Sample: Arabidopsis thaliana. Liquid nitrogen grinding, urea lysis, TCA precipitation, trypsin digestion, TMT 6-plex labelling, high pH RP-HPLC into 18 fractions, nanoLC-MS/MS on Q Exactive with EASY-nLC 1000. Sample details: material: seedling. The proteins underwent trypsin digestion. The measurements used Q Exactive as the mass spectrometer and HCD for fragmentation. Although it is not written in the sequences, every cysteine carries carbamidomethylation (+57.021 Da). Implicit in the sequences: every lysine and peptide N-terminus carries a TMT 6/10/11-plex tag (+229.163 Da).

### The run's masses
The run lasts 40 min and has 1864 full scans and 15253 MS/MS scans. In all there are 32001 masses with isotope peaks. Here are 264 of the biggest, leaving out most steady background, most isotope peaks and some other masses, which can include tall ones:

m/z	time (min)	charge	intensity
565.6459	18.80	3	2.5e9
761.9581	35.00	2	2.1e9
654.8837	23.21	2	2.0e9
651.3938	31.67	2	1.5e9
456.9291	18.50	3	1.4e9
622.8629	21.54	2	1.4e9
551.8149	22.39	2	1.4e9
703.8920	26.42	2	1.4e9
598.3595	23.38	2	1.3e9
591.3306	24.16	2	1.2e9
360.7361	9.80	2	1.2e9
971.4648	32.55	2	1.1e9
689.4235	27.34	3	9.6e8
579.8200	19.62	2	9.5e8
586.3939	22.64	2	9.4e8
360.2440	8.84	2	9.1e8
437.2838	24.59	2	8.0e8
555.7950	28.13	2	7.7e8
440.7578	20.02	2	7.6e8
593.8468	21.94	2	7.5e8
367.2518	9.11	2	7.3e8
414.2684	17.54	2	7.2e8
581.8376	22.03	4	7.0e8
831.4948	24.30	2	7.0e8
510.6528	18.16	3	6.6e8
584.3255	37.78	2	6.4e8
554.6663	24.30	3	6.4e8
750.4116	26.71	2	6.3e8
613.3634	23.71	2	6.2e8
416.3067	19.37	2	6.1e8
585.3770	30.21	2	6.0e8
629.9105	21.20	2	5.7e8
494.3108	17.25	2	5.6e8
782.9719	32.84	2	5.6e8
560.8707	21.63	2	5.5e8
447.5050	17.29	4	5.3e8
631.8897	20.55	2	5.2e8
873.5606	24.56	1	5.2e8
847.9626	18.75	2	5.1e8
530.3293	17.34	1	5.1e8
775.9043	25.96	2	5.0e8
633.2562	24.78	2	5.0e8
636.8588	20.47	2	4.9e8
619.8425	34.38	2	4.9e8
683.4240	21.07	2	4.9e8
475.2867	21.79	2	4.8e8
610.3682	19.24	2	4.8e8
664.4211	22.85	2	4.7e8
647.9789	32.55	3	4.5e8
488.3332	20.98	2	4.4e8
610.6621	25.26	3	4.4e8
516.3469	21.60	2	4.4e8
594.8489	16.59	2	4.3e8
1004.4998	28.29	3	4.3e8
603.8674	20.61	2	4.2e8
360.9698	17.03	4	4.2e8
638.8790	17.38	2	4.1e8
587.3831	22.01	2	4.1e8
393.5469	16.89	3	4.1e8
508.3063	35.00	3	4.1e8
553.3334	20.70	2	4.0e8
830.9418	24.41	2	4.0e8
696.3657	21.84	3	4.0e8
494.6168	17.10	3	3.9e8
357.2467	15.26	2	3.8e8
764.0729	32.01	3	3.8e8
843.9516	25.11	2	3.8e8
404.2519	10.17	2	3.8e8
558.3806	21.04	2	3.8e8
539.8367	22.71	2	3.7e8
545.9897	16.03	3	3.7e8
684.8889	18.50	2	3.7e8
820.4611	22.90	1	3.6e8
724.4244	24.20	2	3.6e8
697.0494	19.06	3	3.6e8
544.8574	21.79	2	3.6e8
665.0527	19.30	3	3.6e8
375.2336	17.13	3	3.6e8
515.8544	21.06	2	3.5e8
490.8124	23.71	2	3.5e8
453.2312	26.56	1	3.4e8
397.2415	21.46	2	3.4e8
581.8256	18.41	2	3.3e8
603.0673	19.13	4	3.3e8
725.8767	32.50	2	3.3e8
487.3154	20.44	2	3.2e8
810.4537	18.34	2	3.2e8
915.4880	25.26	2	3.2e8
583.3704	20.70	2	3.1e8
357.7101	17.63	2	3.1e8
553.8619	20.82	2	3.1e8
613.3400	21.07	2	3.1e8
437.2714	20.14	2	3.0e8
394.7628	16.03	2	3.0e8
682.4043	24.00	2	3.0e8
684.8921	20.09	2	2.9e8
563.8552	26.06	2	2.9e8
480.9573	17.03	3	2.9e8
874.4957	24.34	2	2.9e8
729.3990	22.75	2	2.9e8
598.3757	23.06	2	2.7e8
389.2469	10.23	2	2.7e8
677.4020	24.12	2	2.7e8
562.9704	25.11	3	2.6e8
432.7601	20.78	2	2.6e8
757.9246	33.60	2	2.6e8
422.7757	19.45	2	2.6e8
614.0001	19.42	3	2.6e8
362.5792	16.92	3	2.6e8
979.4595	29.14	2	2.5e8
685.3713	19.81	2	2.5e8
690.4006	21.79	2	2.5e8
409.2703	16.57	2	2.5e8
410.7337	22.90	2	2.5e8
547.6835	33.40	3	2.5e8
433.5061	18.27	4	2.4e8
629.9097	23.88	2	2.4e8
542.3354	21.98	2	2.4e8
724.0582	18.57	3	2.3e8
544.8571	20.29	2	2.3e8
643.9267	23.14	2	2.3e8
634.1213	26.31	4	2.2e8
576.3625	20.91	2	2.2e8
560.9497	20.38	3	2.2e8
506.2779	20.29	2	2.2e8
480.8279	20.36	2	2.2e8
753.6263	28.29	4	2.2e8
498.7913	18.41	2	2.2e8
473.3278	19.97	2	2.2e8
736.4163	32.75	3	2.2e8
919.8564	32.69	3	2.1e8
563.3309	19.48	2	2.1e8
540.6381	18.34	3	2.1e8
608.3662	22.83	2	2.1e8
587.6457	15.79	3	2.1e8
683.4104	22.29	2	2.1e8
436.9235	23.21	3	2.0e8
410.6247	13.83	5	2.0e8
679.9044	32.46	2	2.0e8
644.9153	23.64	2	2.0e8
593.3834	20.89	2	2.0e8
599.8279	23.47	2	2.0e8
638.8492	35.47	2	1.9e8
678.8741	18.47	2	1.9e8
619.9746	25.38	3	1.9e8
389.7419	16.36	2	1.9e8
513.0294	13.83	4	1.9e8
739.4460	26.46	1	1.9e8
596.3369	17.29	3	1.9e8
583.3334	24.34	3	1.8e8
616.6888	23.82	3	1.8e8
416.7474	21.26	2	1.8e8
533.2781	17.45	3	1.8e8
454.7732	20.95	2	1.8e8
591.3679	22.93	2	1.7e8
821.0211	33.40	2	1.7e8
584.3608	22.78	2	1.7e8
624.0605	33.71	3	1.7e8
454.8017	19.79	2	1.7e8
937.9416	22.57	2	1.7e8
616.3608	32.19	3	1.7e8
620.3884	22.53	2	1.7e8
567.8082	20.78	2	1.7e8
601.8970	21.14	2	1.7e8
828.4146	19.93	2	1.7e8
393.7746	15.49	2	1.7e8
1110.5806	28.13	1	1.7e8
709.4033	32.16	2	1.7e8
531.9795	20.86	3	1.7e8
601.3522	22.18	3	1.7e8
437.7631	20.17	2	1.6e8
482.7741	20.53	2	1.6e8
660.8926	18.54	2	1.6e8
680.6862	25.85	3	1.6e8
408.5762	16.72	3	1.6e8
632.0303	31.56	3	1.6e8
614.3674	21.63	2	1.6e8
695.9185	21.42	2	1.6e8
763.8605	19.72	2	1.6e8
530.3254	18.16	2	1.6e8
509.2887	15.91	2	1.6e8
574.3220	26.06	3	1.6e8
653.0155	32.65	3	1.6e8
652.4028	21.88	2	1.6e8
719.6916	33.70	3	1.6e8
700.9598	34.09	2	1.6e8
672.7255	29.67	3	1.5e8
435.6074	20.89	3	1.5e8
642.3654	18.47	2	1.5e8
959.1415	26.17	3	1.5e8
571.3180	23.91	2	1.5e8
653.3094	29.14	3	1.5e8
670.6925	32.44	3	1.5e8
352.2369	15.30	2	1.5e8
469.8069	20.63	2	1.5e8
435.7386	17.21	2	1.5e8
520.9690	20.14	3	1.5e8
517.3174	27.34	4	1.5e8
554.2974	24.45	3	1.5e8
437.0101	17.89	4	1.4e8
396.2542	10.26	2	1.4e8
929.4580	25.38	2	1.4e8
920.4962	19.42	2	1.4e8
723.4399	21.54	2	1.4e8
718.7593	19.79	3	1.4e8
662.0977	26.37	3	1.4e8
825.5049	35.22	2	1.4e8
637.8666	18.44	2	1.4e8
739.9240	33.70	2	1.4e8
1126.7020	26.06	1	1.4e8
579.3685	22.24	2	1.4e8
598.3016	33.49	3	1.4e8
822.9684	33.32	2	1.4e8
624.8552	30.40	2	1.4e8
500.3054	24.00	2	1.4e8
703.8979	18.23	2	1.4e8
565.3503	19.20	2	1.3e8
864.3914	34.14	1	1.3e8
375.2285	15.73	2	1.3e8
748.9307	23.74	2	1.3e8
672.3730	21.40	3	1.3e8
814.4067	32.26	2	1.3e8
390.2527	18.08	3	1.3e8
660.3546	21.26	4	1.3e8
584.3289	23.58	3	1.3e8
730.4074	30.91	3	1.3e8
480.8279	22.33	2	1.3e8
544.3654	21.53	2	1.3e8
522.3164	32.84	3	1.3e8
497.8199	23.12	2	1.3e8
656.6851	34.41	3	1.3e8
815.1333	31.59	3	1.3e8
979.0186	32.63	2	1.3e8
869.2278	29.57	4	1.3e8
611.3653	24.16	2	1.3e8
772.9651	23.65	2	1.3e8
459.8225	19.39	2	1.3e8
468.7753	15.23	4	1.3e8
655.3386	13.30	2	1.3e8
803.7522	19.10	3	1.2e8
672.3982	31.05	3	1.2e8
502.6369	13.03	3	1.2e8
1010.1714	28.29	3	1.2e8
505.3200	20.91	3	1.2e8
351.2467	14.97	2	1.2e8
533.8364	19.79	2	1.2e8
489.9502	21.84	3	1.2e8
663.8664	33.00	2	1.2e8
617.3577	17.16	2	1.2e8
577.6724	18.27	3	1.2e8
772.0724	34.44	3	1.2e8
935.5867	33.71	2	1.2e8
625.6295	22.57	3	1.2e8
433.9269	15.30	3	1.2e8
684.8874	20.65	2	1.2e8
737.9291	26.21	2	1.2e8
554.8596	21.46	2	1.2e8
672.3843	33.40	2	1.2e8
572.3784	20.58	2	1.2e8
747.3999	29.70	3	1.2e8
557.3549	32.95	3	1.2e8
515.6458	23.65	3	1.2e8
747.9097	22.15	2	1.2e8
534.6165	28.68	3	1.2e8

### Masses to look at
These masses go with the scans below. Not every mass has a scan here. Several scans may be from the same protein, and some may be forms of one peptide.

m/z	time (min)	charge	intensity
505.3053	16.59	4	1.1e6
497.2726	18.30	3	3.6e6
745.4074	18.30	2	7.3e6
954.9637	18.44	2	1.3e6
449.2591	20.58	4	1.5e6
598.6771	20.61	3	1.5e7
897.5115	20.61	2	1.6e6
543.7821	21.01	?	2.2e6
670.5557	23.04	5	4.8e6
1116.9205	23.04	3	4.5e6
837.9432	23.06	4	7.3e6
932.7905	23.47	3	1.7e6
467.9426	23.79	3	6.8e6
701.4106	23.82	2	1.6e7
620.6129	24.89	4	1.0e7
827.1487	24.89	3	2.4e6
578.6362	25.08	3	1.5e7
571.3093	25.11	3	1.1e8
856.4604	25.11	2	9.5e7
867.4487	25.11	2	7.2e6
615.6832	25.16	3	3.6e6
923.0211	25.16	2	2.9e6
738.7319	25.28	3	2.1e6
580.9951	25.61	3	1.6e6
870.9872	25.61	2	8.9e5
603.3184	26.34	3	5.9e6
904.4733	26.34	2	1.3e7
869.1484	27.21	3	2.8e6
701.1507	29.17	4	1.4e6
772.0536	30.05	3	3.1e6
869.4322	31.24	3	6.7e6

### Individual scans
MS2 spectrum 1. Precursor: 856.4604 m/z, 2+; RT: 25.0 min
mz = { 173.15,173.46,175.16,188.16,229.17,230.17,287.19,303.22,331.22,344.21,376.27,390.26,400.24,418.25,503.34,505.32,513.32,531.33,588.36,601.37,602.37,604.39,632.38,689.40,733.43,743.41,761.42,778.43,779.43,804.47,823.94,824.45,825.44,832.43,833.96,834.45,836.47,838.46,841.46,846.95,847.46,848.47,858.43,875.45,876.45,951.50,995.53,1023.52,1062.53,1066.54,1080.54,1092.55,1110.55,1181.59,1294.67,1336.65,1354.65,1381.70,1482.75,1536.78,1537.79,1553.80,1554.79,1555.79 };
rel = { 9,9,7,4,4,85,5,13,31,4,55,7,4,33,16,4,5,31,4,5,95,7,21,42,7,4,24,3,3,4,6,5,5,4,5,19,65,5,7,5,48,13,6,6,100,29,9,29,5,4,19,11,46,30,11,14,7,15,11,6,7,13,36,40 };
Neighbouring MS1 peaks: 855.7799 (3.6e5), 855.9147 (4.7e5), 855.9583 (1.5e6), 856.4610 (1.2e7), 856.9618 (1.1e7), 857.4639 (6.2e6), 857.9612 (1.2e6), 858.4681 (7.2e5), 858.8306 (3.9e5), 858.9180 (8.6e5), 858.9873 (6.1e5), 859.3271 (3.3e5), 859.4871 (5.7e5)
Assignment: TSLTEDFSPEK
Match confidence: high, 99%
Protein: Protein PLASTID TRANSCRIPTIONALLY ACTIVE 16, chloroplastic (PTAC16, Q9STF2)
Matched peaks:
- 376.27: y1
- 505.32: y2
- 602.37: y3
- 689.40: y4
- 836.47: y5
- 951.50: y6
- 1080.54: y7
- 1181.59: y8
- 1294.67: y9
- 1381.70: y10
- 331.22: b1
- 418.25: b2
- 531.33: b3
- 632.38: b4
- 761.42: b5
- 876.45: b6
- 1023.52: b7
- 1110.55: b8
- 1336.65: b10
- 1062.53: y7-H2O
- 400.24: b2-H2O
- 513.32: b3-H2O
- 743.41: b5-H2O
- 1092.55: b8-H2O
- 303.22: a1
- 390.26: a2
- 503.34: a3
- 604.39: a4
- 733.43: a5
- 847.46: prec-H2O++
- 230.17: intact tag

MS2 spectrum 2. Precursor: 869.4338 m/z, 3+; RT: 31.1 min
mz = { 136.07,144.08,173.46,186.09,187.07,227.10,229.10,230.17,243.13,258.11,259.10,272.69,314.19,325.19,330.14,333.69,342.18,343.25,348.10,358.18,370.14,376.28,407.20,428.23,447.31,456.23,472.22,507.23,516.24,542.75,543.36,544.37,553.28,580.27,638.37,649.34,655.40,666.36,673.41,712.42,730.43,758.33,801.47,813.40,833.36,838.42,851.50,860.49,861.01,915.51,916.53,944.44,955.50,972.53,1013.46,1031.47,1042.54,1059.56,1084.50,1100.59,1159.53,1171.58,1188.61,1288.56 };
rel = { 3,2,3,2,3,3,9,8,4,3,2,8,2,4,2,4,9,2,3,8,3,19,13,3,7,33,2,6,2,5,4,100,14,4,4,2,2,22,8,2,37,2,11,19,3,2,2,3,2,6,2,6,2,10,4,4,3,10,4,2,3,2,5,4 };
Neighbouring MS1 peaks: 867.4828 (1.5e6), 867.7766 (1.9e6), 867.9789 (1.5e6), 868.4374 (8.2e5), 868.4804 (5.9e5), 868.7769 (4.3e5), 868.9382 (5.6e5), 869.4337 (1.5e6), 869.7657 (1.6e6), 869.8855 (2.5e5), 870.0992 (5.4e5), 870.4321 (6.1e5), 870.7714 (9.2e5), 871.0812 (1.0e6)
Assignment: none found

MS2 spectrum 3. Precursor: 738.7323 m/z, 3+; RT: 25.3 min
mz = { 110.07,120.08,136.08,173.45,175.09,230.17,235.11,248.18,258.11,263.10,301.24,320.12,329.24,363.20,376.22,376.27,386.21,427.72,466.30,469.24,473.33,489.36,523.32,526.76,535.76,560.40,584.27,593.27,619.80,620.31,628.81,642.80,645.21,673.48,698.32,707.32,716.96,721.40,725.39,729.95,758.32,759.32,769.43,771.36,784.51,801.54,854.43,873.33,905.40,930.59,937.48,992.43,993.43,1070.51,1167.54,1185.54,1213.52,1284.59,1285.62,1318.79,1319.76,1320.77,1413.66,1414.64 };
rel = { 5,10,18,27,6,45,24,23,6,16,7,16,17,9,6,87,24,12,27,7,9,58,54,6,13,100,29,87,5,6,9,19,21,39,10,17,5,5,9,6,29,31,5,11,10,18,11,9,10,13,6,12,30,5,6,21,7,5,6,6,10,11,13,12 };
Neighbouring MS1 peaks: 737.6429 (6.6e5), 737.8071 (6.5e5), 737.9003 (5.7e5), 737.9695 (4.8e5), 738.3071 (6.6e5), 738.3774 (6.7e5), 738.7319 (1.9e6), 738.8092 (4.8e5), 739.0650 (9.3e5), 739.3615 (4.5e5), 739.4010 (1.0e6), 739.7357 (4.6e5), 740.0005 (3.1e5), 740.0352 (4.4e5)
Assignment: VHGW[+15.9949]ETDDVEQIAIK
Match confidence: fairly high, 90%
Protein: Adenosine kinase 1 (ADK1, Q9SF85)
Matched peaks:
- 376.27: y1
- 489.36: y2
- 560.40: y3
- 673.48: y4
- 801.54: y5
- 930.59: y6
- 329.24: b1
- 466.30: b2
- 523.32: b3
- 725.39: b4
- 363.20: b4++
- 854.43: b5
- 427.72: b5++
- 1070.51: b7
- 535.76: b7++
- 1185.54: b8
- 593.27: b8++
- 1284.59: b9
- 642.80: b9++
- 1413.66: b10
- 707.32: b10++
- 771.36: b11++
- 784.51: y5-NH3
- 937.48: b6-H2O
- 469.24: b6-H2O++
- 526.76: b7-H2O++
- 1167.54: b8-H2O
- 584.27: b8-H2O++
- 698.32: b10-H2O++
- 301.24: a1
- 258.11: internal EQ
- 110.07: imm H
- 230.17: intact tag

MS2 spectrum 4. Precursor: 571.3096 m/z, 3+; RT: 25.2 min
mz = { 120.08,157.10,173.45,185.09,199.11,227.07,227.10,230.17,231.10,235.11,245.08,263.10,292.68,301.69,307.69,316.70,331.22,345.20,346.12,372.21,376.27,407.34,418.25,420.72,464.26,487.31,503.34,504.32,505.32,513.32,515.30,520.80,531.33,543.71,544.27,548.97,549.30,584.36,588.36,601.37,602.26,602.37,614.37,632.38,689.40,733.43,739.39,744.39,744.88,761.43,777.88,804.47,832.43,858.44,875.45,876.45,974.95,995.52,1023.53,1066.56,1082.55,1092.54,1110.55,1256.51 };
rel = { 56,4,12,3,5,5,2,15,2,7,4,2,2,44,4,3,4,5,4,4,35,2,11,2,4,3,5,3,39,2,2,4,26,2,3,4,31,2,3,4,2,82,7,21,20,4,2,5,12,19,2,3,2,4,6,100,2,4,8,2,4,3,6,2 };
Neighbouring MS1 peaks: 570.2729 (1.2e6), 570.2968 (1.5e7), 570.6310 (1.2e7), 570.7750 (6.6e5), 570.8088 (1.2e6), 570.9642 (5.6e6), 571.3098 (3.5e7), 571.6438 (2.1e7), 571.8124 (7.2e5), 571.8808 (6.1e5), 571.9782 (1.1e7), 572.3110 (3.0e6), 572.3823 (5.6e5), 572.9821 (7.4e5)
The same neutral mass as scan 1, in a different charge state and at about the same time. The peaks in common include scan 1's b4, b5, b6, b8, y1, y2, y3 and y4.
Assignment: TSLTEDFSPEK
Match confidence: high, 99%
Protein: Protein PLASTID TRANSCRIPTIONALLY ACTIVE 16, chloroplastic (PTAC16, Q9STF2)
Matched peaks:
- 376.27: y1
- 505.32: y2
- 602.37: y3
- 301.69: y3++
- 689.40: y4
- 345.20: y4++
- 331.22: b1
- 418.25: b2
- 531.33: b3
- 632.38: b4
- 761.43: b5
- 876.45: b6
- 1110.55: b8
- 487.31: y2-H2O
- 584.36: y3-H2O
- 292.68: y3-H2O++
- 513.32: b3-H2O
- 614.37: b4-H2O
- 858.44: b6-H2O
- 1092.54: b8-H2O
- 503.34: a3
- 733.43: a5
- 1082.55: a8
- 157.10: internal SP-CO
- 185.09: internal SP
- 227.07: internal ED-H2O
- 231.10: internal TE
- 235.11: internal FS
- 245.08: internal ED
- 263.10: internal DF
- 346.12: internal TED
- 120.08: imm F
- 230.17: intact tag

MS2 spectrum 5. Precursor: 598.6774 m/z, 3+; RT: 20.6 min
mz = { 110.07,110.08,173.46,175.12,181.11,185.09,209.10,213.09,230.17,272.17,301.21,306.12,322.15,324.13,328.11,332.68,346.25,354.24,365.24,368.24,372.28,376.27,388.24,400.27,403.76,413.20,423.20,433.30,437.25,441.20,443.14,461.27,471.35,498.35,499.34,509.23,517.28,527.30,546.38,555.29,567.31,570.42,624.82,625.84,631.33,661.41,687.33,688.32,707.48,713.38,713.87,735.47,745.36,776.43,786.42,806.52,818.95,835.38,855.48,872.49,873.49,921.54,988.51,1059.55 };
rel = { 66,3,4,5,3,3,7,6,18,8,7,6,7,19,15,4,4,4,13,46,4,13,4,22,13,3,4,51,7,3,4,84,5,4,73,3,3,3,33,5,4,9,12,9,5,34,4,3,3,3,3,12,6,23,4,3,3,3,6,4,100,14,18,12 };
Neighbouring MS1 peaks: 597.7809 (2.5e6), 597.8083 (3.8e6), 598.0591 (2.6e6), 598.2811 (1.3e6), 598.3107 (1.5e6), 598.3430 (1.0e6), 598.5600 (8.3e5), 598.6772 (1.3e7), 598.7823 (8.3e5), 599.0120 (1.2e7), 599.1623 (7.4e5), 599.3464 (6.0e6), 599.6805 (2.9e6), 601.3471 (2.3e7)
Assignment: AVVVHADPDDLGK
Match confidence: high, 99%
Protein: Superoxide dismutase [Cu-Zn] 1 (CSD1, P24704) (or a close relative)
Matched peaks:
- 376.27: y1
- 433.30: y2
- 546.38: y3
- 661.41: y4
- 776.43: y5
- 873.49: y6
- 437.25: y6++
- 988.51: y7
- 1059.55: y8
- 301.21: b1
- 400.27: b2
- 499.34: b3
- 735.47: b5
- 368.24: b5++
- 403.76: b6++
- 921.54: b7
- 461.27: b7++
- 567.31: b9++
- 624.82: b10++
- 855.48: y6-H2O
- 372.28: a2
- 471.35: a3
- 181.11: internal HA-CO
- 185.09: internal DP-CO
- 209.10: internal HA
- 213.09: internal DP
- 324.13: internal HAD
- 328.11: internal DPD
- 423.20: internal VHAD
- 441.20: internal PDDL
- 443.14: internal DPDD
- 110.07: imm H
- 230.17: intact tag

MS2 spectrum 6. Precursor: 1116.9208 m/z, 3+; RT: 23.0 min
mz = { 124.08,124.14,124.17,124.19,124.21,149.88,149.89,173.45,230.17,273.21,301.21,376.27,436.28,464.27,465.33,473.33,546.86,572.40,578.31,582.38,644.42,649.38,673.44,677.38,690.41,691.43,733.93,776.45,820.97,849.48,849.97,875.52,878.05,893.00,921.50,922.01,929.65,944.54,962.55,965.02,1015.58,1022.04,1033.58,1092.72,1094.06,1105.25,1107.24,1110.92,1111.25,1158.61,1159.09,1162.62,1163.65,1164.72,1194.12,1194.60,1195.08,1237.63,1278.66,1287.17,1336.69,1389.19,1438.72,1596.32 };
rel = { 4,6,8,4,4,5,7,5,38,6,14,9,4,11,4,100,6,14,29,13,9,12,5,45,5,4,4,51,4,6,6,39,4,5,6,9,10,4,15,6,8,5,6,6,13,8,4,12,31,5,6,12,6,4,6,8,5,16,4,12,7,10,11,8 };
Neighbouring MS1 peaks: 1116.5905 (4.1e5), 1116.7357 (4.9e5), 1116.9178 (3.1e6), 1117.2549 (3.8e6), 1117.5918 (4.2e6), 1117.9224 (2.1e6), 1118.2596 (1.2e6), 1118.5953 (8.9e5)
Assignment: AYNVVVSAEGSNSGSGSSSSEAYKVPK
Match confidence: high, 99%
Protein: Protein PLASTID TRANSCRIPTIONALLY ACTIVE 16, chloroplastic (PTAC16, Q9STF2)
Matched peaks:
- 376.27: y1
- 473.33: y2
- 572.40: y3
- 929.65: y4
- 465.33: y4++
- 1092.72: y5
- 546.86: y5++
- 582.38: y6++
- 690.41: y8++
- 733.93: y9++
- 820.97: y11++
- 849.48: y12++
- 893.00: y13++
- 921.50: y14++
- 965.02: y15++
- 1022.04: y16++
- 1094.06: y18++
- 1194.12: y20++
- 1237.63: y21++
- 1287.17: y22++
- 1336.69: y23++
- 301.21: b1
- 464.27: b2
- 578.31: b3
- 677.38: b4
- 776.45: b5
- 875.52: b6
- 962.55: b7
- 1033.58: b8
- 1162.62: b9
- 1389.19: b24++
- 1438.72: b25++
- 1278.66: y22-NH3++
- 944.54: b7-H2O
- 1015.58: b8-H2O
- 273.21: a1
- 436.28: a2
- 649.38: a4
- 1110.92: prec-H2O+++
- 1111.25: prec-NH3+++
- 691.43: internal AYKV
- 230.17: intact tag
- 922.01: y14++ isotope

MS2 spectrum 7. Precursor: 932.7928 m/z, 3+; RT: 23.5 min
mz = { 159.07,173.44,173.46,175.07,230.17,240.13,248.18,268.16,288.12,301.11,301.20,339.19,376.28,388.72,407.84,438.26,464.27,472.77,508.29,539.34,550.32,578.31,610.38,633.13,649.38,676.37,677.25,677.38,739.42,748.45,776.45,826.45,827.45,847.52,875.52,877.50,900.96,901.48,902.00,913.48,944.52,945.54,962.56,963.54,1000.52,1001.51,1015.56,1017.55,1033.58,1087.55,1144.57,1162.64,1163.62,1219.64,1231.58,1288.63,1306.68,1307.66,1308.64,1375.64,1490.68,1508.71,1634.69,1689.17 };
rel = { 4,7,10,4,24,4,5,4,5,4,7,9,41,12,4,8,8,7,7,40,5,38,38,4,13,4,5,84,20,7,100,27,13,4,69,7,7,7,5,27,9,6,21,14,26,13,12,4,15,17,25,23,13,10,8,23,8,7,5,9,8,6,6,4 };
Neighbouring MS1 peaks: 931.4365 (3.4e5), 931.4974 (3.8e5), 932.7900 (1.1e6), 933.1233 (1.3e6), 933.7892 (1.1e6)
Against scan 6, the neutral mass is about 552.38 Da lighter. Recurring here: scan 6's b3, b4, b5, b6, b7, b8, b9 and y1.
Assignment: AYNVVVSAEGSN[+0.9840]SGSGSSSSEAYK
Match confidence: low, 55%
Alternative assignments: AYNVVVSAEGSNSGSGSSSSEAYK isolated at M+1 [very low, 35%]
The extra dalton could be deamidation or an isotope peak.
Protein: Protein PLASTID TRANSCRIPTIONALLY ACTIVE 16, chloroplastic (PTAC16, Q9STF2)
Matched peaks for the first candidate:
- 376.28: y1
- 539.34: y2
- 610.38: y3
- 739.42: y4
- 826.45: y5
- 913.48: y6
- 1000.52: y7
- 1087.55: y8
- 1144.57: y9
- 1231.58: y10
- 1288.63: y11
- 1375.64: y12
- 1490.68: y13
- 301.20: b1
- 464.27: b2
- 578.31: b3
- 677.38: b4
- 776.45: b5
- 875.52: b6
- 962.56: b7
- 1033.58: b8
- 1162.64: b9
- 1219.64: b10
- 1306.68: b11
- 944.52: b7-H2O
- 1015.56: b8-H2O
- 550.32: a3
- 649.38: a4
- 748.45: a5
- 847.52: a6
- 159.07: internal SA
- 175.07: internal SS
- 288.12: internal SAE
- 230.17: intact tag

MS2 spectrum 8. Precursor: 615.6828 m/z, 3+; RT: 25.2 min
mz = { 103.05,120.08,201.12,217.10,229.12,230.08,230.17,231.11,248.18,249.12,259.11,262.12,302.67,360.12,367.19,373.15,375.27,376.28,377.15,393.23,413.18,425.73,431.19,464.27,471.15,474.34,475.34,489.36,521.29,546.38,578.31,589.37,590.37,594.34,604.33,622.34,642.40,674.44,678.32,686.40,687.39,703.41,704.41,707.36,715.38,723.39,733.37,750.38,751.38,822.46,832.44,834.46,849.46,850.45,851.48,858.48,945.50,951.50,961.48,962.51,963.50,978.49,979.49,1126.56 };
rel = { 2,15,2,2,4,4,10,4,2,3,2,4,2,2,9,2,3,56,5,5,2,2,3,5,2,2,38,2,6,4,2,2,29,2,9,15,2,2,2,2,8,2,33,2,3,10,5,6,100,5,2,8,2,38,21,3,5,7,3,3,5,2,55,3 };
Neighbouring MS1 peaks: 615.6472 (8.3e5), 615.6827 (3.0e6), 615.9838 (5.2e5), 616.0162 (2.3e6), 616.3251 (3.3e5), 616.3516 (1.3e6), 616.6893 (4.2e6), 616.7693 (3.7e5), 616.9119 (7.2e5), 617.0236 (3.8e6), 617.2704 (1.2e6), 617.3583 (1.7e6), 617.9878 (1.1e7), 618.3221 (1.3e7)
Assignment: ILGESESPEQGLK
Match confidence: fairly high, 90%
Protein: Tryptophan synthase alpha chain (TRPA1, O22765)
Matched peaks:
- 376.28: y1
- 489.36: y2
- 546.38: y3
- 674.44: y4
- 642.40: b4
- 858.48: b6
- 945.50: b7
- 393.23: y5-H2O++
- 230.17: intact tag

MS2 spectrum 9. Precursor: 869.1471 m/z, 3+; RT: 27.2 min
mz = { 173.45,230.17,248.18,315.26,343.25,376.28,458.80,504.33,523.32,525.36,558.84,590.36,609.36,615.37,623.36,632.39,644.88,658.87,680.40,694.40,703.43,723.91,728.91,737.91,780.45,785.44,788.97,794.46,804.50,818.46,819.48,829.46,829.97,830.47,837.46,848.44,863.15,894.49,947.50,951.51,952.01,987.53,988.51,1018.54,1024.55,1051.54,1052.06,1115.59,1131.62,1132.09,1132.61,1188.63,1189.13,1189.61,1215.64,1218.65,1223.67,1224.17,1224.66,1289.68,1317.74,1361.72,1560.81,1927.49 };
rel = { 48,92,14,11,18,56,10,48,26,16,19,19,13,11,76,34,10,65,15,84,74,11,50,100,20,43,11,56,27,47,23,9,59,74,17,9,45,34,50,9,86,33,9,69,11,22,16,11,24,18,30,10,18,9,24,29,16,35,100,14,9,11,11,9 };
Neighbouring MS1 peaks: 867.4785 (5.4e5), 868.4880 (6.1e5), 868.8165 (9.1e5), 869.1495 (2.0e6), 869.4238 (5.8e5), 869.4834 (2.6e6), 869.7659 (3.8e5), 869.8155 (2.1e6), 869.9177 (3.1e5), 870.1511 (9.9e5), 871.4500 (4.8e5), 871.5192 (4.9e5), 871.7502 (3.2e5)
Assignment: LSEKEAEAASLAEDAQQK
Match confidence: high, 99%
Protein: Protein PLASTID TRANSCRIPTIONALLY ACTIVE 16, chloroplastic (PTAC16, Q9STF2)
Matched peaks:
- 376.28: y1
- 504.33: y2
- 632.39: y3
- 703.43: y4
- 818.46: y5
- 947.50: y6
- 1018.54: y7
- 1131.62: y8
- 1218.65: y9
- 1289.68: y10
- 1560.81: y13
- 1132.09: y17++
- 343.25: b1
- 458.80: b4++
- 523.32: b5++
- 558.84: b6++
- 623.36: b7++
- 658.87: b8++
- 694.40: b9++
- 737.91: b10++
- 794.46: b11++
- 829.97: b12++
- 894.49: b13++
- 952.01: b14++
- 987.53: b15++
- 1051.54: b16++
- 1115.59: b17++
- 615.37: y3-NH3
- 728.91: b10-H2O++
- 785.44: b11-H2O++
- 315.26: a1
- 863.15: prec-H2O+++
- 230.17: intact tag
- 830.47: b12++ isotope

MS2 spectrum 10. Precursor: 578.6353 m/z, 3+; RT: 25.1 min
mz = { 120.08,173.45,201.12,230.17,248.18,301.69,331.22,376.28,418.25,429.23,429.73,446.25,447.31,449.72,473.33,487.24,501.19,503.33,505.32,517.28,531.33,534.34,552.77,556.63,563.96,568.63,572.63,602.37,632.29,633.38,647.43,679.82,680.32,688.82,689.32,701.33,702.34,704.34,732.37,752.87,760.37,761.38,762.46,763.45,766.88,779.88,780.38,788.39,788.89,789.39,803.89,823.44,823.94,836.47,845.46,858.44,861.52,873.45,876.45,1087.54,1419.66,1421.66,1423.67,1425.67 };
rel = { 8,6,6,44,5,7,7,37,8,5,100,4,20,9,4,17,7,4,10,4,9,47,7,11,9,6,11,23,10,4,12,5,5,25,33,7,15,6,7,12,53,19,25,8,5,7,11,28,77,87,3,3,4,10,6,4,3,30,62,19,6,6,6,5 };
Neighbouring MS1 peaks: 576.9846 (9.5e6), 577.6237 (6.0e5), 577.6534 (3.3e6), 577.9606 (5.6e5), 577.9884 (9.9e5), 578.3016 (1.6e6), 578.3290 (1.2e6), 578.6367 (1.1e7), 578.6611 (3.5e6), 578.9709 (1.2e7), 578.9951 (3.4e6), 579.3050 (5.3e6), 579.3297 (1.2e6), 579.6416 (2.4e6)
Assignment: unknown

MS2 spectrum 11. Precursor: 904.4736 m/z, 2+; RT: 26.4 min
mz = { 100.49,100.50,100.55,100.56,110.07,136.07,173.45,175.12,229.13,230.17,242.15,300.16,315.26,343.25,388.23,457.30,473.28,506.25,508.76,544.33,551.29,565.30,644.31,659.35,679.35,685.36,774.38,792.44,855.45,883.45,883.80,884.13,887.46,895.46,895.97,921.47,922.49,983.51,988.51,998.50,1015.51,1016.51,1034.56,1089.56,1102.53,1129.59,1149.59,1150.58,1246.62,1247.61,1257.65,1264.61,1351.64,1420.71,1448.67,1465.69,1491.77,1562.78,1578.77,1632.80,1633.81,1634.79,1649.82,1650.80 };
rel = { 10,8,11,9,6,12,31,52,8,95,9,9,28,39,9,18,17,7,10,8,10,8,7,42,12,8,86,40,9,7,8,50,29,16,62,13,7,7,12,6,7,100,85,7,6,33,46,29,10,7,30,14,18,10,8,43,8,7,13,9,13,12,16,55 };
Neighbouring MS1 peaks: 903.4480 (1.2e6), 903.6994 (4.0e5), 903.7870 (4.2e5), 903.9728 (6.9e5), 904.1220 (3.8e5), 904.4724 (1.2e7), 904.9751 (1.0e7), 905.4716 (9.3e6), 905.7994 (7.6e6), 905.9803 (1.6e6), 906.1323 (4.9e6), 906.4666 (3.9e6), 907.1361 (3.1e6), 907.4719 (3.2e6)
Assignment: LNSDDLEIQYAAAR
Match confidence: high, 99%
Protein: Proline iminopeptidase (PIP, P93732)
Matched peaks:
- 175.12: y1
- 388.23: y4
- 551.29: y5
- 679.35: y6
- 792.44: y7
- 921.47: y8
- 1034.56: y9
- 1149.59: y10
- 1264.61: y11
- 1351.64: y12
- 1465.69: y13
- 343.25: b1
- 457.30: b2
- 544.33: b3
- 659.35: b4
- 774.38: b5
- 887.46: b6
- 1016.51: b7
- 1129.59: b8
- 1257.65: b9
- 1420.71: b10
- 1491.77: b11
- 1562.78: b12
- 1633.81: b13
- 229.13: y2-NH3
- 300.16: y3-NH3
- 1246.62: y11-H2O
- 1247.61: y11-NH3
- 1448.67: y13-NH3
- 998.50: b7-H2O
- 315.26: a1
- 988.51: a7
- 895.46: prec-H2O++
- 895.97: prec-NH3++
- 242.15: internal IQ
- 136.07: imm Y
- 230.17: intact tag

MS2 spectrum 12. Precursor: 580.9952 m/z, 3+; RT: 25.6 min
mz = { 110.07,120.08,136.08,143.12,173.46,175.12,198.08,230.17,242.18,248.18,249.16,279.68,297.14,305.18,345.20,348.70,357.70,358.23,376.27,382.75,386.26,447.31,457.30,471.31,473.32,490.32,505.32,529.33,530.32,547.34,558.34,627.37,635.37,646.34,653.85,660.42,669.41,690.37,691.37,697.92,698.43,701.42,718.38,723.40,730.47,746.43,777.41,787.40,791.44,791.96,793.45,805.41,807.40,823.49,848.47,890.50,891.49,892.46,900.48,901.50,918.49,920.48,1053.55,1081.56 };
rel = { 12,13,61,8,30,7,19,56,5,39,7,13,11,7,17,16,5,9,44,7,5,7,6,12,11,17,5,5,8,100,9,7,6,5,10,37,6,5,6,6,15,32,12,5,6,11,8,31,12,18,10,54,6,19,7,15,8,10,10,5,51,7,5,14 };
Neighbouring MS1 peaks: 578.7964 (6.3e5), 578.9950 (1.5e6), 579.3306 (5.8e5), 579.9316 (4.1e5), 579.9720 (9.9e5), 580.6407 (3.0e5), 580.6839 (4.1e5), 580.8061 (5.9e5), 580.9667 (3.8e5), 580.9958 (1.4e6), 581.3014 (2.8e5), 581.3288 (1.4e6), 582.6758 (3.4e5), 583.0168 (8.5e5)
Assignment: QISCSLYLGNK
Match confidence: high, 99%
Protein: Vesicle-associated protein 1-2 (PVA12, Q9SHC8)
Matched peaks:
- 376.27: y1
- 490.32: y2
- 547.34: y3
- 660.42: y4
- 823.49: y5
- 358.23: b1
- 471.31: b2
- 558.34: b3
- 718.38: b4
- 805.41: b5
- 918.49: b6
- 1081.56: b7
- 529.33: y3-H2O
- 530.32: y3-NH3
- 787.40: b5-H2O
- 900.48: b6-H2O
- 777.41: a5
- 890.50: a6
- 1053.55: a7
- 136.08: imm Y
- 230.17: intact tag

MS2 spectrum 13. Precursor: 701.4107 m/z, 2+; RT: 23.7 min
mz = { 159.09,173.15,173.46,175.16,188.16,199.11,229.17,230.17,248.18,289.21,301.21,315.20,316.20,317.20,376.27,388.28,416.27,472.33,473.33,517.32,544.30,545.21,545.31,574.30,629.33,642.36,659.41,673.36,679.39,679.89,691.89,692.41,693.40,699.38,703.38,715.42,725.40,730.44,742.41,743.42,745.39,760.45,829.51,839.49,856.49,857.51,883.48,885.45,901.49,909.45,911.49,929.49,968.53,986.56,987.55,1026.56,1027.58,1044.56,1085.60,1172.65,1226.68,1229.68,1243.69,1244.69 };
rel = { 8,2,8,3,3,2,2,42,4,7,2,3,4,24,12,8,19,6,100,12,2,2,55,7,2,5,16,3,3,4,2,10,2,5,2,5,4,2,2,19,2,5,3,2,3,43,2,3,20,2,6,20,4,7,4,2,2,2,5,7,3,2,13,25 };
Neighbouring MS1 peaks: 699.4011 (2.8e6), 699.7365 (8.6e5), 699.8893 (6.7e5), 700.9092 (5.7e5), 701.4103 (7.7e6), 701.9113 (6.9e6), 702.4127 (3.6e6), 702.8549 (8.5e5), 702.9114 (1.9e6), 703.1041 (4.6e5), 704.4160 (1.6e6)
Assignment: SVEPTWPK
Match confidence: high, 99%
Protein: Organellar oligopeptidase A, chloroplastic/mitochondrial (OOP, Q94AM1)
Matched peaks:
- 376.27: y1
- 473.33: y2
- 659.41: y3
- 760.45: y4
- 857.51: y5
- 317.20: b1
- 416.27: b2
- 545.31: b3
- 642.36: b4
- 743.42: b5
- 929.49: b6
- 839.49: y5-H2O
- 725.40: b5-H2O
- 911.49: b6-H2O
- 289.21: a1
- 388.28: a2
- 517.32: a3
- 715.42: a5
- 901.49: a6
- 692.41: prec-H2O++
- 199.11: internal PT
- 159.09: imm W
- 230.17: intact tag

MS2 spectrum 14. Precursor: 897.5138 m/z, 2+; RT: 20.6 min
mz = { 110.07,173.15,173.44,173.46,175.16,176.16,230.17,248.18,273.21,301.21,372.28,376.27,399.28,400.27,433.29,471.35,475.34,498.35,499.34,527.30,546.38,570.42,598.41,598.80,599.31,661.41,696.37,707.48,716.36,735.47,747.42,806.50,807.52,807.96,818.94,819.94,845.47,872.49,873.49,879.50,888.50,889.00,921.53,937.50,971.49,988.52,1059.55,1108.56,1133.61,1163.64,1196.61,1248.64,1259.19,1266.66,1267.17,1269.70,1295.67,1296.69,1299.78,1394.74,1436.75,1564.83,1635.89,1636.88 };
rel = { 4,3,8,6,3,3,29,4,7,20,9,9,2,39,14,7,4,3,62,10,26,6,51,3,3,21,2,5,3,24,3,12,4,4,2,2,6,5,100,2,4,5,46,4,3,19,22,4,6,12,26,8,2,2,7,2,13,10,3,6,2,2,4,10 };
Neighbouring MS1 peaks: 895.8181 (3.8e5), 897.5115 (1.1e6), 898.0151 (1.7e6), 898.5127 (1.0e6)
Same neutral mass as scan 5, at another charge and at about the same time. The peaks in common include scan 5's b7, y1, y2, y3, y4, y6, y7 and y8.
Assignment: AVVVHADPDDLGK
Match confidence: high, 99%
Protein: Superoxide dismutase [Cu-Zn] 1 (CSD1, P24704) (or a close relative)
Matched peaks:
- 376.27: y1
- 433.29: y2
- 546.38: y3
- 661.41: y4
- 873.49: y6
- 988.52: y7
- 1059.55: y8
- 1196.61: y9
- 598.80: y9++
- 1295.67: y10
- 1394.74: y11
- 747.42: y12++
- 301.21: b1
- 400.27: b2
- 499.34: b3
- 598.41: b4
- 735.47: b5
- 806.50: b6
- 921.53: b7
- 1133.61: b9
- 1248.64: b10
- 971.49: y7-NH3
- 273.21: a1
- 372.28: a2
- 471.35: a3
- 570.42: a4
- 707.48: a5
- 888.50: prec-H2O++
- 889.00: prec-NH3++
- 110.07: imm H
- 230.17: intact tag
- 599.31: y9++ isotope

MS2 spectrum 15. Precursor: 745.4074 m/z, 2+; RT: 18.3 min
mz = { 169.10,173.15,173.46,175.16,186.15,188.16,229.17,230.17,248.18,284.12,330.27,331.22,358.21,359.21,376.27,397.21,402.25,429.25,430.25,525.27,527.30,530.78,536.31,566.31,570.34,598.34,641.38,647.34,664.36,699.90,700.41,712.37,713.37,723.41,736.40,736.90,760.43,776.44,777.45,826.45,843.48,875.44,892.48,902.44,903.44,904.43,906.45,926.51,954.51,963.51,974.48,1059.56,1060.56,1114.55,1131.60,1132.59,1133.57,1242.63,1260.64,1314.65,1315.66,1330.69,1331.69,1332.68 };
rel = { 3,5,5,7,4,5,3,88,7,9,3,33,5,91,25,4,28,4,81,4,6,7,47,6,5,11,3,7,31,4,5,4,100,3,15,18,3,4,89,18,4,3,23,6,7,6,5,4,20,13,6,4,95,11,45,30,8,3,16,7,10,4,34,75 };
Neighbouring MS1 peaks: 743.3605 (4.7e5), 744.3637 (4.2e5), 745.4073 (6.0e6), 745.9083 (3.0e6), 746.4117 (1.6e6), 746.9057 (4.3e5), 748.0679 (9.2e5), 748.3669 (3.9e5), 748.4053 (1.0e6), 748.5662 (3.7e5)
Assignment: EAPADLQCK
Match confidence: high, 99%
Protein: Vesicle-associated protein 1-2 (PVA12, Q9SHC8)
Matched peaks:
- 376.27: y1
- 536.31: y2
- 664.36: y3
- 777.45: y4
- 892.48: y5
- 963.51: y6
- 1060.56: y7
- 530.78: y7++
- 1131.60: y8
- 566.31: y8++
- 359.21: b1
- 430.25: b2
- 527.30: b3
- 598.34: b4
- 713.37: b5
- 826.45: b6
- 954.51: b7
- 647.34: y3-NH3
- 760.43: y4-NH3
- 875.44: y5-NH3
- 331.22: a1
- 402.25: a2
- 926.51: a7
- 736.40: prec-H2O++
- 169.10: internal AP
- 284.12: internal PAD
- 397.21: internal PADL
- 525.27: internal PADLQ
- 230.17: intact tag
- 736.90: prec-H2O++ isotope

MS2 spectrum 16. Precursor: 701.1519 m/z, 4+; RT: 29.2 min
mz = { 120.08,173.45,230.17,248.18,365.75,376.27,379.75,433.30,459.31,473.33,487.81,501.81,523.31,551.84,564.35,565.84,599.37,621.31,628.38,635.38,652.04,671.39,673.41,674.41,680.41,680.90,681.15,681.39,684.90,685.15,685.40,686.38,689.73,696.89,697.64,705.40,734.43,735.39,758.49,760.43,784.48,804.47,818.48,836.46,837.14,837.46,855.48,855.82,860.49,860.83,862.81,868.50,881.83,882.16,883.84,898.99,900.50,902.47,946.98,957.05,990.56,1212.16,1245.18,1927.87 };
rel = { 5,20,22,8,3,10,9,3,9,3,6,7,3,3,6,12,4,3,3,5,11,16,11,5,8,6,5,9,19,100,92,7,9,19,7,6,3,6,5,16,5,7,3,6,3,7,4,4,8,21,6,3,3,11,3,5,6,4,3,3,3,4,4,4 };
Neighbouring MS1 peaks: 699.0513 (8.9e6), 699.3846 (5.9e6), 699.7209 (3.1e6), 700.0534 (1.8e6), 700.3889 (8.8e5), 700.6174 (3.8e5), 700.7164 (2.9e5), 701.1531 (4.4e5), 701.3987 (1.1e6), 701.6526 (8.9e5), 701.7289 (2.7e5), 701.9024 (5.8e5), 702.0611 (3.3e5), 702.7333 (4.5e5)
Assignment: GKNPFQFDFGKLPDM[+15.9949]K
Match confidence: high, 99%
Protein: Protein PLASTID TRANSCRIPTIONALLY ACTIVE 16, chloroplastic (PTAC16, Q9STF2)
Matched peaks:
- 376.27: y1
- 523.31: y2
- 735.39: y4
- 705.40: y8++
- 836.46: y10++
- 900.50: y11++
- 758.49: b3
- 379.75: b3++
- 501.81: b5++
- 565.84: b6++
- 696.89: b8++
- 652.04: b11+++
- 689.73: b12+++
- 760.43: b14+++
- 459.31: y2-CH4SO
- 621.31: y3-NH3
- 671.39: y4-CH4SO
- 784.48: y5-CH4SO
- 673.41: y8-CH4SO++
- 685.15: prec-CH4SO++++
- 120.08: imm F
- 230.17: intact tag
- 685.40: prec-CH4SO++++ isotope

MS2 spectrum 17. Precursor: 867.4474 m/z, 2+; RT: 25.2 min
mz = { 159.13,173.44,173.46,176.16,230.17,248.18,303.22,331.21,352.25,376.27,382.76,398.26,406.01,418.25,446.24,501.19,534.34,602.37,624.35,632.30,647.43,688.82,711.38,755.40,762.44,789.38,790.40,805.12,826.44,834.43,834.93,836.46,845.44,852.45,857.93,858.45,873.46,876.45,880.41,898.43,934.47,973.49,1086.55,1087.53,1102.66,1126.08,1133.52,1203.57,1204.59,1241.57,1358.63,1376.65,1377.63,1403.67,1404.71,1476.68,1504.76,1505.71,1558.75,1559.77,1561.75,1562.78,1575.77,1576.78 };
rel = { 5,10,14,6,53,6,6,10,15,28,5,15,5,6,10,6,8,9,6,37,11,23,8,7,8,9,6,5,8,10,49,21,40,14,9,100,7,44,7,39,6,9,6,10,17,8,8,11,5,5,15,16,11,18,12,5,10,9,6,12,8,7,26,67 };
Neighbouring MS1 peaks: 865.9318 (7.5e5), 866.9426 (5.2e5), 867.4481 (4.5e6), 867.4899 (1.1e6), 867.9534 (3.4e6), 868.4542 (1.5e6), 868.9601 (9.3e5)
Compared with scan 4, the neutral mass is about 21.97 Da heavier. Recurring here: that scan's b1, b2, b6 and y1. Moved by the same mass: scan 4's y3 to 624.35, y4 to 711.38.
Assignment: TSLTEDFSPEK and a sodium ion in place of a proton (+21.982 Da), position not fixed by the fragments
Match confidence: fairly high, 90%
Protein: Protein PLASTID TRANSCRIPTIONALLY ACTIVE 16, chloroplastic (PTAC16, Q9STF2)
Matched peaks:
- 376.27: y1
- 624.35: y3
- 711.38: y4
- 858.45: y5
- 973.49: y6
- 1203.57: y8
- 1403.67: y10
- 331.21: b1
- 418.25: b2
- 876.45: b6
- 1358.63: b10
- 303.22: a1
- 230.17: intact tag

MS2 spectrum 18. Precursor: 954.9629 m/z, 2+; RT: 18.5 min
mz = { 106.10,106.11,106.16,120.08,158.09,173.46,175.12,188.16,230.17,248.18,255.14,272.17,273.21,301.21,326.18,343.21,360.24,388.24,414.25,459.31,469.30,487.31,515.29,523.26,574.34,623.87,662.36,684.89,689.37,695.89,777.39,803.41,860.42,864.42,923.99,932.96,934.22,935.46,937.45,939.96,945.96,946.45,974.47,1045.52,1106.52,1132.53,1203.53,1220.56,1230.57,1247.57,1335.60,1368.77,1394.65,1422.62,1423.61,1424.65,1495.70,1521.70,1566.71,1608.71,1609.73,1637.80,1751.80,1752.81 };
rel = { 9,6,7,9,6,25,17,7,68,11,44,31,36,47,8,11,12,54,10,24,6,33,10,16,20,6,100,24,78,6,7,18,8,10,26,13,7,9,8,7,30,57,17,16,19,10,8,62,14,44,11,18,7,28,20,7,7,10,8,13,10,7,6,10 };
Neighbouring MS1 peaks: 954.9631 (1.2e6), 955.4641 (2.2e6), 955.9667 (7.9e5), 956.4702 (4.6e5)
Assignment: ASVSDNGNASDFTAAPR
Match confidence: high, 99%
Protein: Vesicle-associated protein 1-2 (PVA12, Q9SHC8)
Matched peaks:
- 175.12: y1
- 272.17: y2
- 343.21: y3
- 414.25: y4
- 515.29: y5
- 662.36: y6
- 777.39: y7
- 864.42: y8
- 935.46: y9
- 1106.52: y11
- 1220.56: y12
- 1335.60: y13
- 1422.62: y14
- 1521.70: y15
- 1608.71: y16
- 301.21: b1
- 388.24: b2
- 487.31: b3
- 574.34: b4
- 689.37: b5
- 803.41: b6
- 860.42: b7
- 974.47: b8
- 1045.52: b9
- 1132.53: b10
- 1247.57: b11
- 1394.65: b12
- 1495.70: b13
- 1566.71: b14
- 158.09: y1-NH3
- 255.14: y2-NH3
- 326.18: y3-NH3
- 1203.53: y12-NH3
- 469.30: b3-H2O
- 273.21: a1
- 360.24: a2
- 459.31: a3
- 945.96: prec-H2O++
- 946.45: prec-NH3++
- 120.08: imm F
- 230.17: intact tag

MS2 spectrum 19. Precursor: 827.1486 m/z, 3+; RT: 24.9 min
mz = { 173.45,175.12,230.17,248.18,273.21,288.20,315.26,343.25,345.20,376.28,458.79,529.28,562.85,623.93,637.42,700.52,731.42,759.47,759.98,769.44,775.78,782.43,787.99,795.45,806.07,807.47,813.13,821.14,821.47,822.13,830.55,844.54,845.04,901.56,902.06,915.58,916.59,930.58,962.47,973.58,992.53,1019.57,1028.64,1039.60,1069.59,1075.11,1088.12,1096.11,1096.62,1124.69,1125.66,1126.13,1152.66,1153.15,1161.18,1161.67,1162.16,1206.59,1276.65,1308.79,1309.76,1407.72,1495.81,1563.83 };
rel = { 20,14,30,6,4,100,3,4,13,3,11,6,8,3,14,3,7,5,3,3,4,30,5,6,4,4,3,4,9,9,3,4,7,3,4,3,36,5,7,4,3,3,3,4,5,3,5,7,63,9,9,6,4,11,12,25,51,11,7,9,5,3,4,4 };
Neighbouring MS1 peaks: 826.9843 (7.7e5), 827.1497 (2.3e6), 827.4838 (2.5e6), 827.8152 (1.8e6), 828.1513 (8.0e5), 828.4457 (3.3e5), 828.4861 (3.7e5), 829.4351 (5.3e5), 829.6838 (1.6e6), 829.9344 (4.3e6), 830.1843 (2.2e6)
Assignment: IKTDKPFGINGSMDLR
Match confidence: high, 99%
Protein: Photosystem II 10 kDa polypeptide, chloroplastic (PSBR, P27202)
Matched peaks:
- 175.12: y1
- 288.20: y2
- 962.47: y9
- 1206.59: y11
- 1563.83: y12
- 782.43: y12++
- 343.25: b1
- 700.52: b2
- 916.59: b4
- 458.79: b4++
- 637.42: b5++
- 787.99: b8++
- 844.54: b9++
- 901.56: b10++
- 973.58: b12++
- 1096.62: b14++
- 1153.15: b15++
- 1088.12: b14-NH3++
- 315.26: a1
- 821.14: prec-H2O+++
- 821.47: prec-NH3+++
- 230.17: intact tag
- 845.04: b9++ isotope
- 902.06: b10++ isotope

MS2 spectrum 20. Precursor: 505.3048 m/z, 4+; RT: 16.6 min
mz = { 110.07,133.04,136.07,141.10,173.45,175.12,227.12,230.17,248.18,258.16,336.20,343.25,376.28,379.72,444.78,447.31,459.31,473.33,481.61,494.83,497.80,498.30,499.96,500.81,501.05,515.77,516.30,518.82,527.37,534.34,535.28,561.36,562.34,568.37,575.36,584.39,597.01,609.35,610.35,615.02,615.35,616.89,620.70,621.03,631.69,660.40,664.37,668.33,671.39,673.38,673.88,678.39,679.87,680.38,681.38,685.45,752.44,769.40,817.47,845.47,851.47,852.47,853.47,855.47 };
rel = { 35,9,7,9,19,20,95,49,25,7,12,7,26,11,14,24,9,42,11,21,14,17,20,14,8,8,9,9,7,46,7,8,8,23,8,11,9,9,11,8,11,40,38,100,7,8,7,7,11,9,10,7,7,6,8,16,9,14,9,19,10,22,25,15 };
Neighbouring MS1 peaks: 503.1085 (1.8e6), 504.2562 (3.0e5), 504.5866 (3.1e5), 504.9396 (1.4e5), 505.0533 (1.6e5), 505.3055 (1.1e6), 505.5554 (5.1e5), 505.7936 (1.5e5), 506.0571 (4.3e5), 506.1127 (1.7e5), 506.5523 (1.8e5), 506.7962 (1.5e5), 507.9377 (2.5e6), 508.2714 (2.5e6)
Assignment: Q[+0.9840]RPSSPFASKPK
Match confidence: high, 98%
Protein: Protein PLASTID TRANSCRIPTIONALLY ACTIVE 16, chloroplastic (PTAC16, Q9STF2)
Matched peaks:
- 376.28: y1
- 473.33: y2
- 459.31: y4++
- 494.83: y5++
- 568.37: y6++
- 616.89: y7++
- 660.40: y8++
- 752.44: y10++
- 258.16: b2++
- 515.77: b7++
- 498.30: b2-NH3
- 681.38: b4-H2O
- 769.40: b5-NH3
- 500.81: prec-H2O++++
- 501.05: prec-NH3++++
- 230.17: intact tag

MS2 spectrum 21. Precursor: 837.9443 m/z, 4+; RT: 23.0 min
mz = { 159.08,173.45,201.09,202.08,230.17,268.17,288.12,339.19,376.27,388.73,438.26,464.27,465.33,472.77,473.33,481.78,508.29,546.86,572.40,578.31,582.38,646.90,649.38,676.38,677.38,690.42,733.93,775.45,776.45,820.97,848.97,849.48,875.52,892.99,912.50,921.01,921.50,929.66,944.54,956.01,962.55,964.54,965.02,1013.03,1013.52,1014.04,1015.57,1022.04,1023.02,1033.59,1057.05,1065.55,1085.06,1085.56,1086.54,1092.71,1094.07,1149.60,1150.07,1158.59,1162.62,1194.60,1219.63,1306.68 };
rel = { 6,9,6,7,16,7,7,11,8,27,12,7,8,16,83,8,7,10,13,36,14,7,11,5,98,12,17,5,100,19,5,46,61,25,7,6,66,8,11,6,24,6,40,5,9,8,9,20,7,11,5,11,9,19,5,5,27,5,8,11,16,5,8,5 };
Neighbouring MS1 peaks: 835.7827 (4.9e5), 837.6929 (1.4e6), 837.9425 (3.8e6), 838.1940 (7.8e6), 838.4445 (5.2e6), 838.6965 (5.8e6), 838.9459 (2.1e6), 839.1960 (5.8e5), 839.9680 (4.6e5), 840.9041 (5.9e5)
The same neutral mass as scan 6, at another charge and at about the same time. Shared peaks include that scan's y9++, y11++, y12++, y13++, y14++, y15++, y16++ and y18++.
Assignment: AYNVVVSAEGSNSGSGSSSSEAYKVPK
Match confidence: high, 99%
Protein: Protein PLASTID TRANSCRIPTIONALLY ACTIVE 16, chloroplastic (PTAC16, Q9STF2)
Matched peaks:
- 376.27: y1
- 473.33: y2
- 572.40: y3
- 929.66: y4
- 465.33: y4++
- 1092.71: y5
- 546.86: y5++
- 582.38: y6++
- 646.90: y7++
- 690.42: y8++
- 733.93: y9++
- 820.97: y11++
- 849.48: y12++
- 892.99: y13++
- 921.50: y14++
- 965.02: y15++
- 1022.04: y16++
- 1065.55: y17++
- 1094.07: y18++
- 1158.59: y19++
- 464.27: b2
- 578.31: b3
- 677.38: b4
- 776.45: b5
- 875.52: b6
- 962.55: b7
- 1033.59: b8
- 1162.62: b9
- 1219.63: b10
- 1306.68: b11
- 912.50: y14-H2O++
- 956.01: y15-H2O++
- 1013.03: y16-H2O++
- 1013.52: y16-NH3++
- 1057.05: y17-NH3++
- 1085.06: y18-H2O++
- 1085.56: y18-NH3++
- 1150.07: y19-NH3++
- 944.54: b7-H2O
- 1015.57: b8-H2O
- 649.38: a4
- 159.08: internal SA
- 201.09: internal AE
- 202.08: internal SN
- 288.12: internal SAE
- 230.17: intact tag

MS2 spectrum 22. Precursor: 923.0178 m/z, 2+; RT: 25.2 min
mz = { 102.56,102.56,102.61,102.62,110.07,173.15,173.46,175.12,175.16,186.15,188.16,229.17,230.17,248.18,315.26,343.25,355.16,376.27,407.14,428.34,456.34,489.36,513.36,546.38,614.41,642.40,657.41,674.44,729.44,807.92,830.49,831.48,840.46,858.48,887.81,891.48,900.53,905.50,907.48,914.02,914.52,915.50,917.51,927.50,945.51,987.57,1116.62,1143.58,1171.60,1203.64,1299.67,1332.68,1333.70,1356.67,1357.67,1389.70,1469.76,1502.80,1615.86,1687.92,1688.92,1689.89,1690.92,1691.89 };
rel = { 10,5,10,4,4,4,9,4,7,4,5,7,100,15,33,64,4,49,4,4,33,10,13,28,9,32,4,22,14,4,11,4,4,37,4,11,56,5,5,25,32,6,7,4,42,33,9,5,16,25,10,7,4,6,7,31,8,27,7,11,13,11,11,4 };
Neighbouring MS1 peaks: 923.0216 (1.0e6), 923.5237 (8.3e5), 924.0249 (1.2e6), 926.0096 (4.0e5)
The same neutral mass as scan 8, in a different charge state and at about the same time. Recurring here: that scan's b4, b6, b7, y1, y2, y3 and y4.
Assignment: ILGESESPEQGLK
Match confidence: high, 99%
Protein: Tryptophan synthase alpha chain (TRPA1, O22765)
Matched peaks:
- 376.27: y1
- 489.36: y2
- 546.38: y3
- 674.44: y4
- 900.53: y6
- 987.57: y7
- 1116.62: y8
- 1203.64: y9
- 1332.68: y10
- 1389.70: y11
- 1502.80: y12
- 343.25: b1
- 456.34: b2
- 513.36: b3
- 642.40: b4
- 729.44: b5
- 858.48: b6
- 945.51: b7
- 1171.60: b9
- 1299.67: b10
- 1356.67: b11
- 1469.76: b12
- 657.41: y4-NH3
- 840.46: b6-H2O
- 927.50: b7-H2O
- 315.26: a1
- 428.34: a2
- 614.41: a4
- 917.51: a7
- 914.02: prec-H2O++
- 914.52: prec-NH3++
- 355.16: internal PEQ
- 230.17: intact tag
- 1357.67: b11 isotope

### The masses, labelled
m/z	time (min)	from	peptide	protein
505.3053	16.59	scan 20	Q[+0.9840]RPSSPFASKPK	PTAC16
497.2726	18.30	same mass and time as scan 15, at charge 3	EAPADLQCK	PVA12
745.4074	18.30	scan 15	EAPADLQCK	PVA12
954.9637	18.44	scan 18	ASVSDNGNASDFTAAPR	PVA12
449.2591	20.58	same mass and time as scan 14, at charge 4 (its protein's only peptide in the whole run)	AVVVHADPDDLGK	CSD1 (or a close relative) (rests on one peptide)
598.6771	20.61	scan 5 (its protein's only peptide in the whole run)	AVVVHADPDDLGK	CSD1 (or a close relative) (rests on one peptide)
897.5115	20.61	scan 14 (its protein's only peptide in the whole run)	AVVVHADPDDLGK	CSD1 (or a close relative) (rests on one peptide)
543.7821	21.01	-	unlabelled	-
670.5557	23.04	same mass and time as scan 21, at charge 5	AYNVVVSAEGSNSGSGSSSSEAYKVPK	PTAC16
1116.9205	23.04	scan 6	AYNVVVSAEGSNSGSGSSSSEAYKVPK	PTAC16
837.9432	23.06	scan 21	AYNVVVSAEGSNSGSGSSSSEAYKVPK	PTAC16
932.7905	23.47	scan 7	AYNVVVSAEGSN[+0.9840]SGSGSSSSEAYK (uncertain)	PTAC16
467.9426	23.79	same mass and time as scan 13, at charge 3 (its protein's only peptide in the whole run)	SVEPTWPK	OOP (rests on one peptide)
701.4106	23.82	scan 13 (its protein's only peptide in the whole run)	SVEPTWPK	OOP (rests on one peptide)
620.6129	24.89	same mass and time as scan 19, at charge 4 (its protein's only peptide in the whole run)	IKTDKPFGINGSMDLR	PSBR (rests on one peptide)
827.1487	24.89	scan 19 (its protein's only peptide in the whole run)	IKTDKPFGINGSMDLR	PSBR (rests on one peptide)
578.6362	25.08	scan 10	unlabelled	-
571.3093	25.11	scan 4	TSLTEDFSPEK	PTAC16
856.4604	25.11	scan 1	TSLTEDFSPEK	PTAC16
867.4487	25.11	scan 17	TSLTEDFSPEK and a sodium ion in place of a proton (+21.982 Da), position not fixed by the fragments	PTAC16
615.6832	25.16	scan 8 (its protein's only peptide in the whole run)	ILGESESPEQGLK	TRPA1 (rests on one peptide)
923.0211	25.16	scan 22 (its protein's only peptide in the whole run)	ILGESESPEQGLK	TRPA1 (rests on one peptide)
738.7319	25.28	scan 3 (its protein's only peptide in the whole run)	VHGW[+15.9949]ETDDVEQIAIK	ADK1 (rests on one peptide)
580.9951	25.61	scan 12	QISCSLYLGNK	PVA12
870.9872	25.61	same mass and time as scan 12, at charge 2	QISCSLYLGNK	PVA12
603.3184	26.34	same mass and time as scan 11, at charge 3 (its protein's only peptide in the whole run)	LNSDDLEIQYAAAR	PIP (rests on one peptide)
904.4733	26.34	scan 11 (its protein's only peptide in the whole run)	LNSDDLEIQYAAAR	PIP (rests on one peptide)
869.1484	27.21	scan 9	LSEKEAEAASLAEDAQQK	PTAC16
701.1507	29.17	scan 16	GKNPFQFDFGKLPDM[+15.9949]K	PTAC16
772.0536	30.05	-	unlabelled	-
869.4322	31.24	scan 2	unlabelled	-

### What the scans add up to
- Scans 1, 4, 6, 7, 9, 16, 17, 20 and 21: 6 peptides of Protein PLASTID TRANSCRIPTIONALLY ACTIVE 16, chloroplastic (PTAC16, Q9STF2). These scans cover residues 53-68, 261-298, 386-403 and 470-481 of its 510 residues.
- Scans 12, 15 and 18: 3 peptides of Vesicle-associated protein 1-2 (PVA12, Q9SHC8). These scans cover residues 22-32, 75-83 and 146-162 of its 239 residues.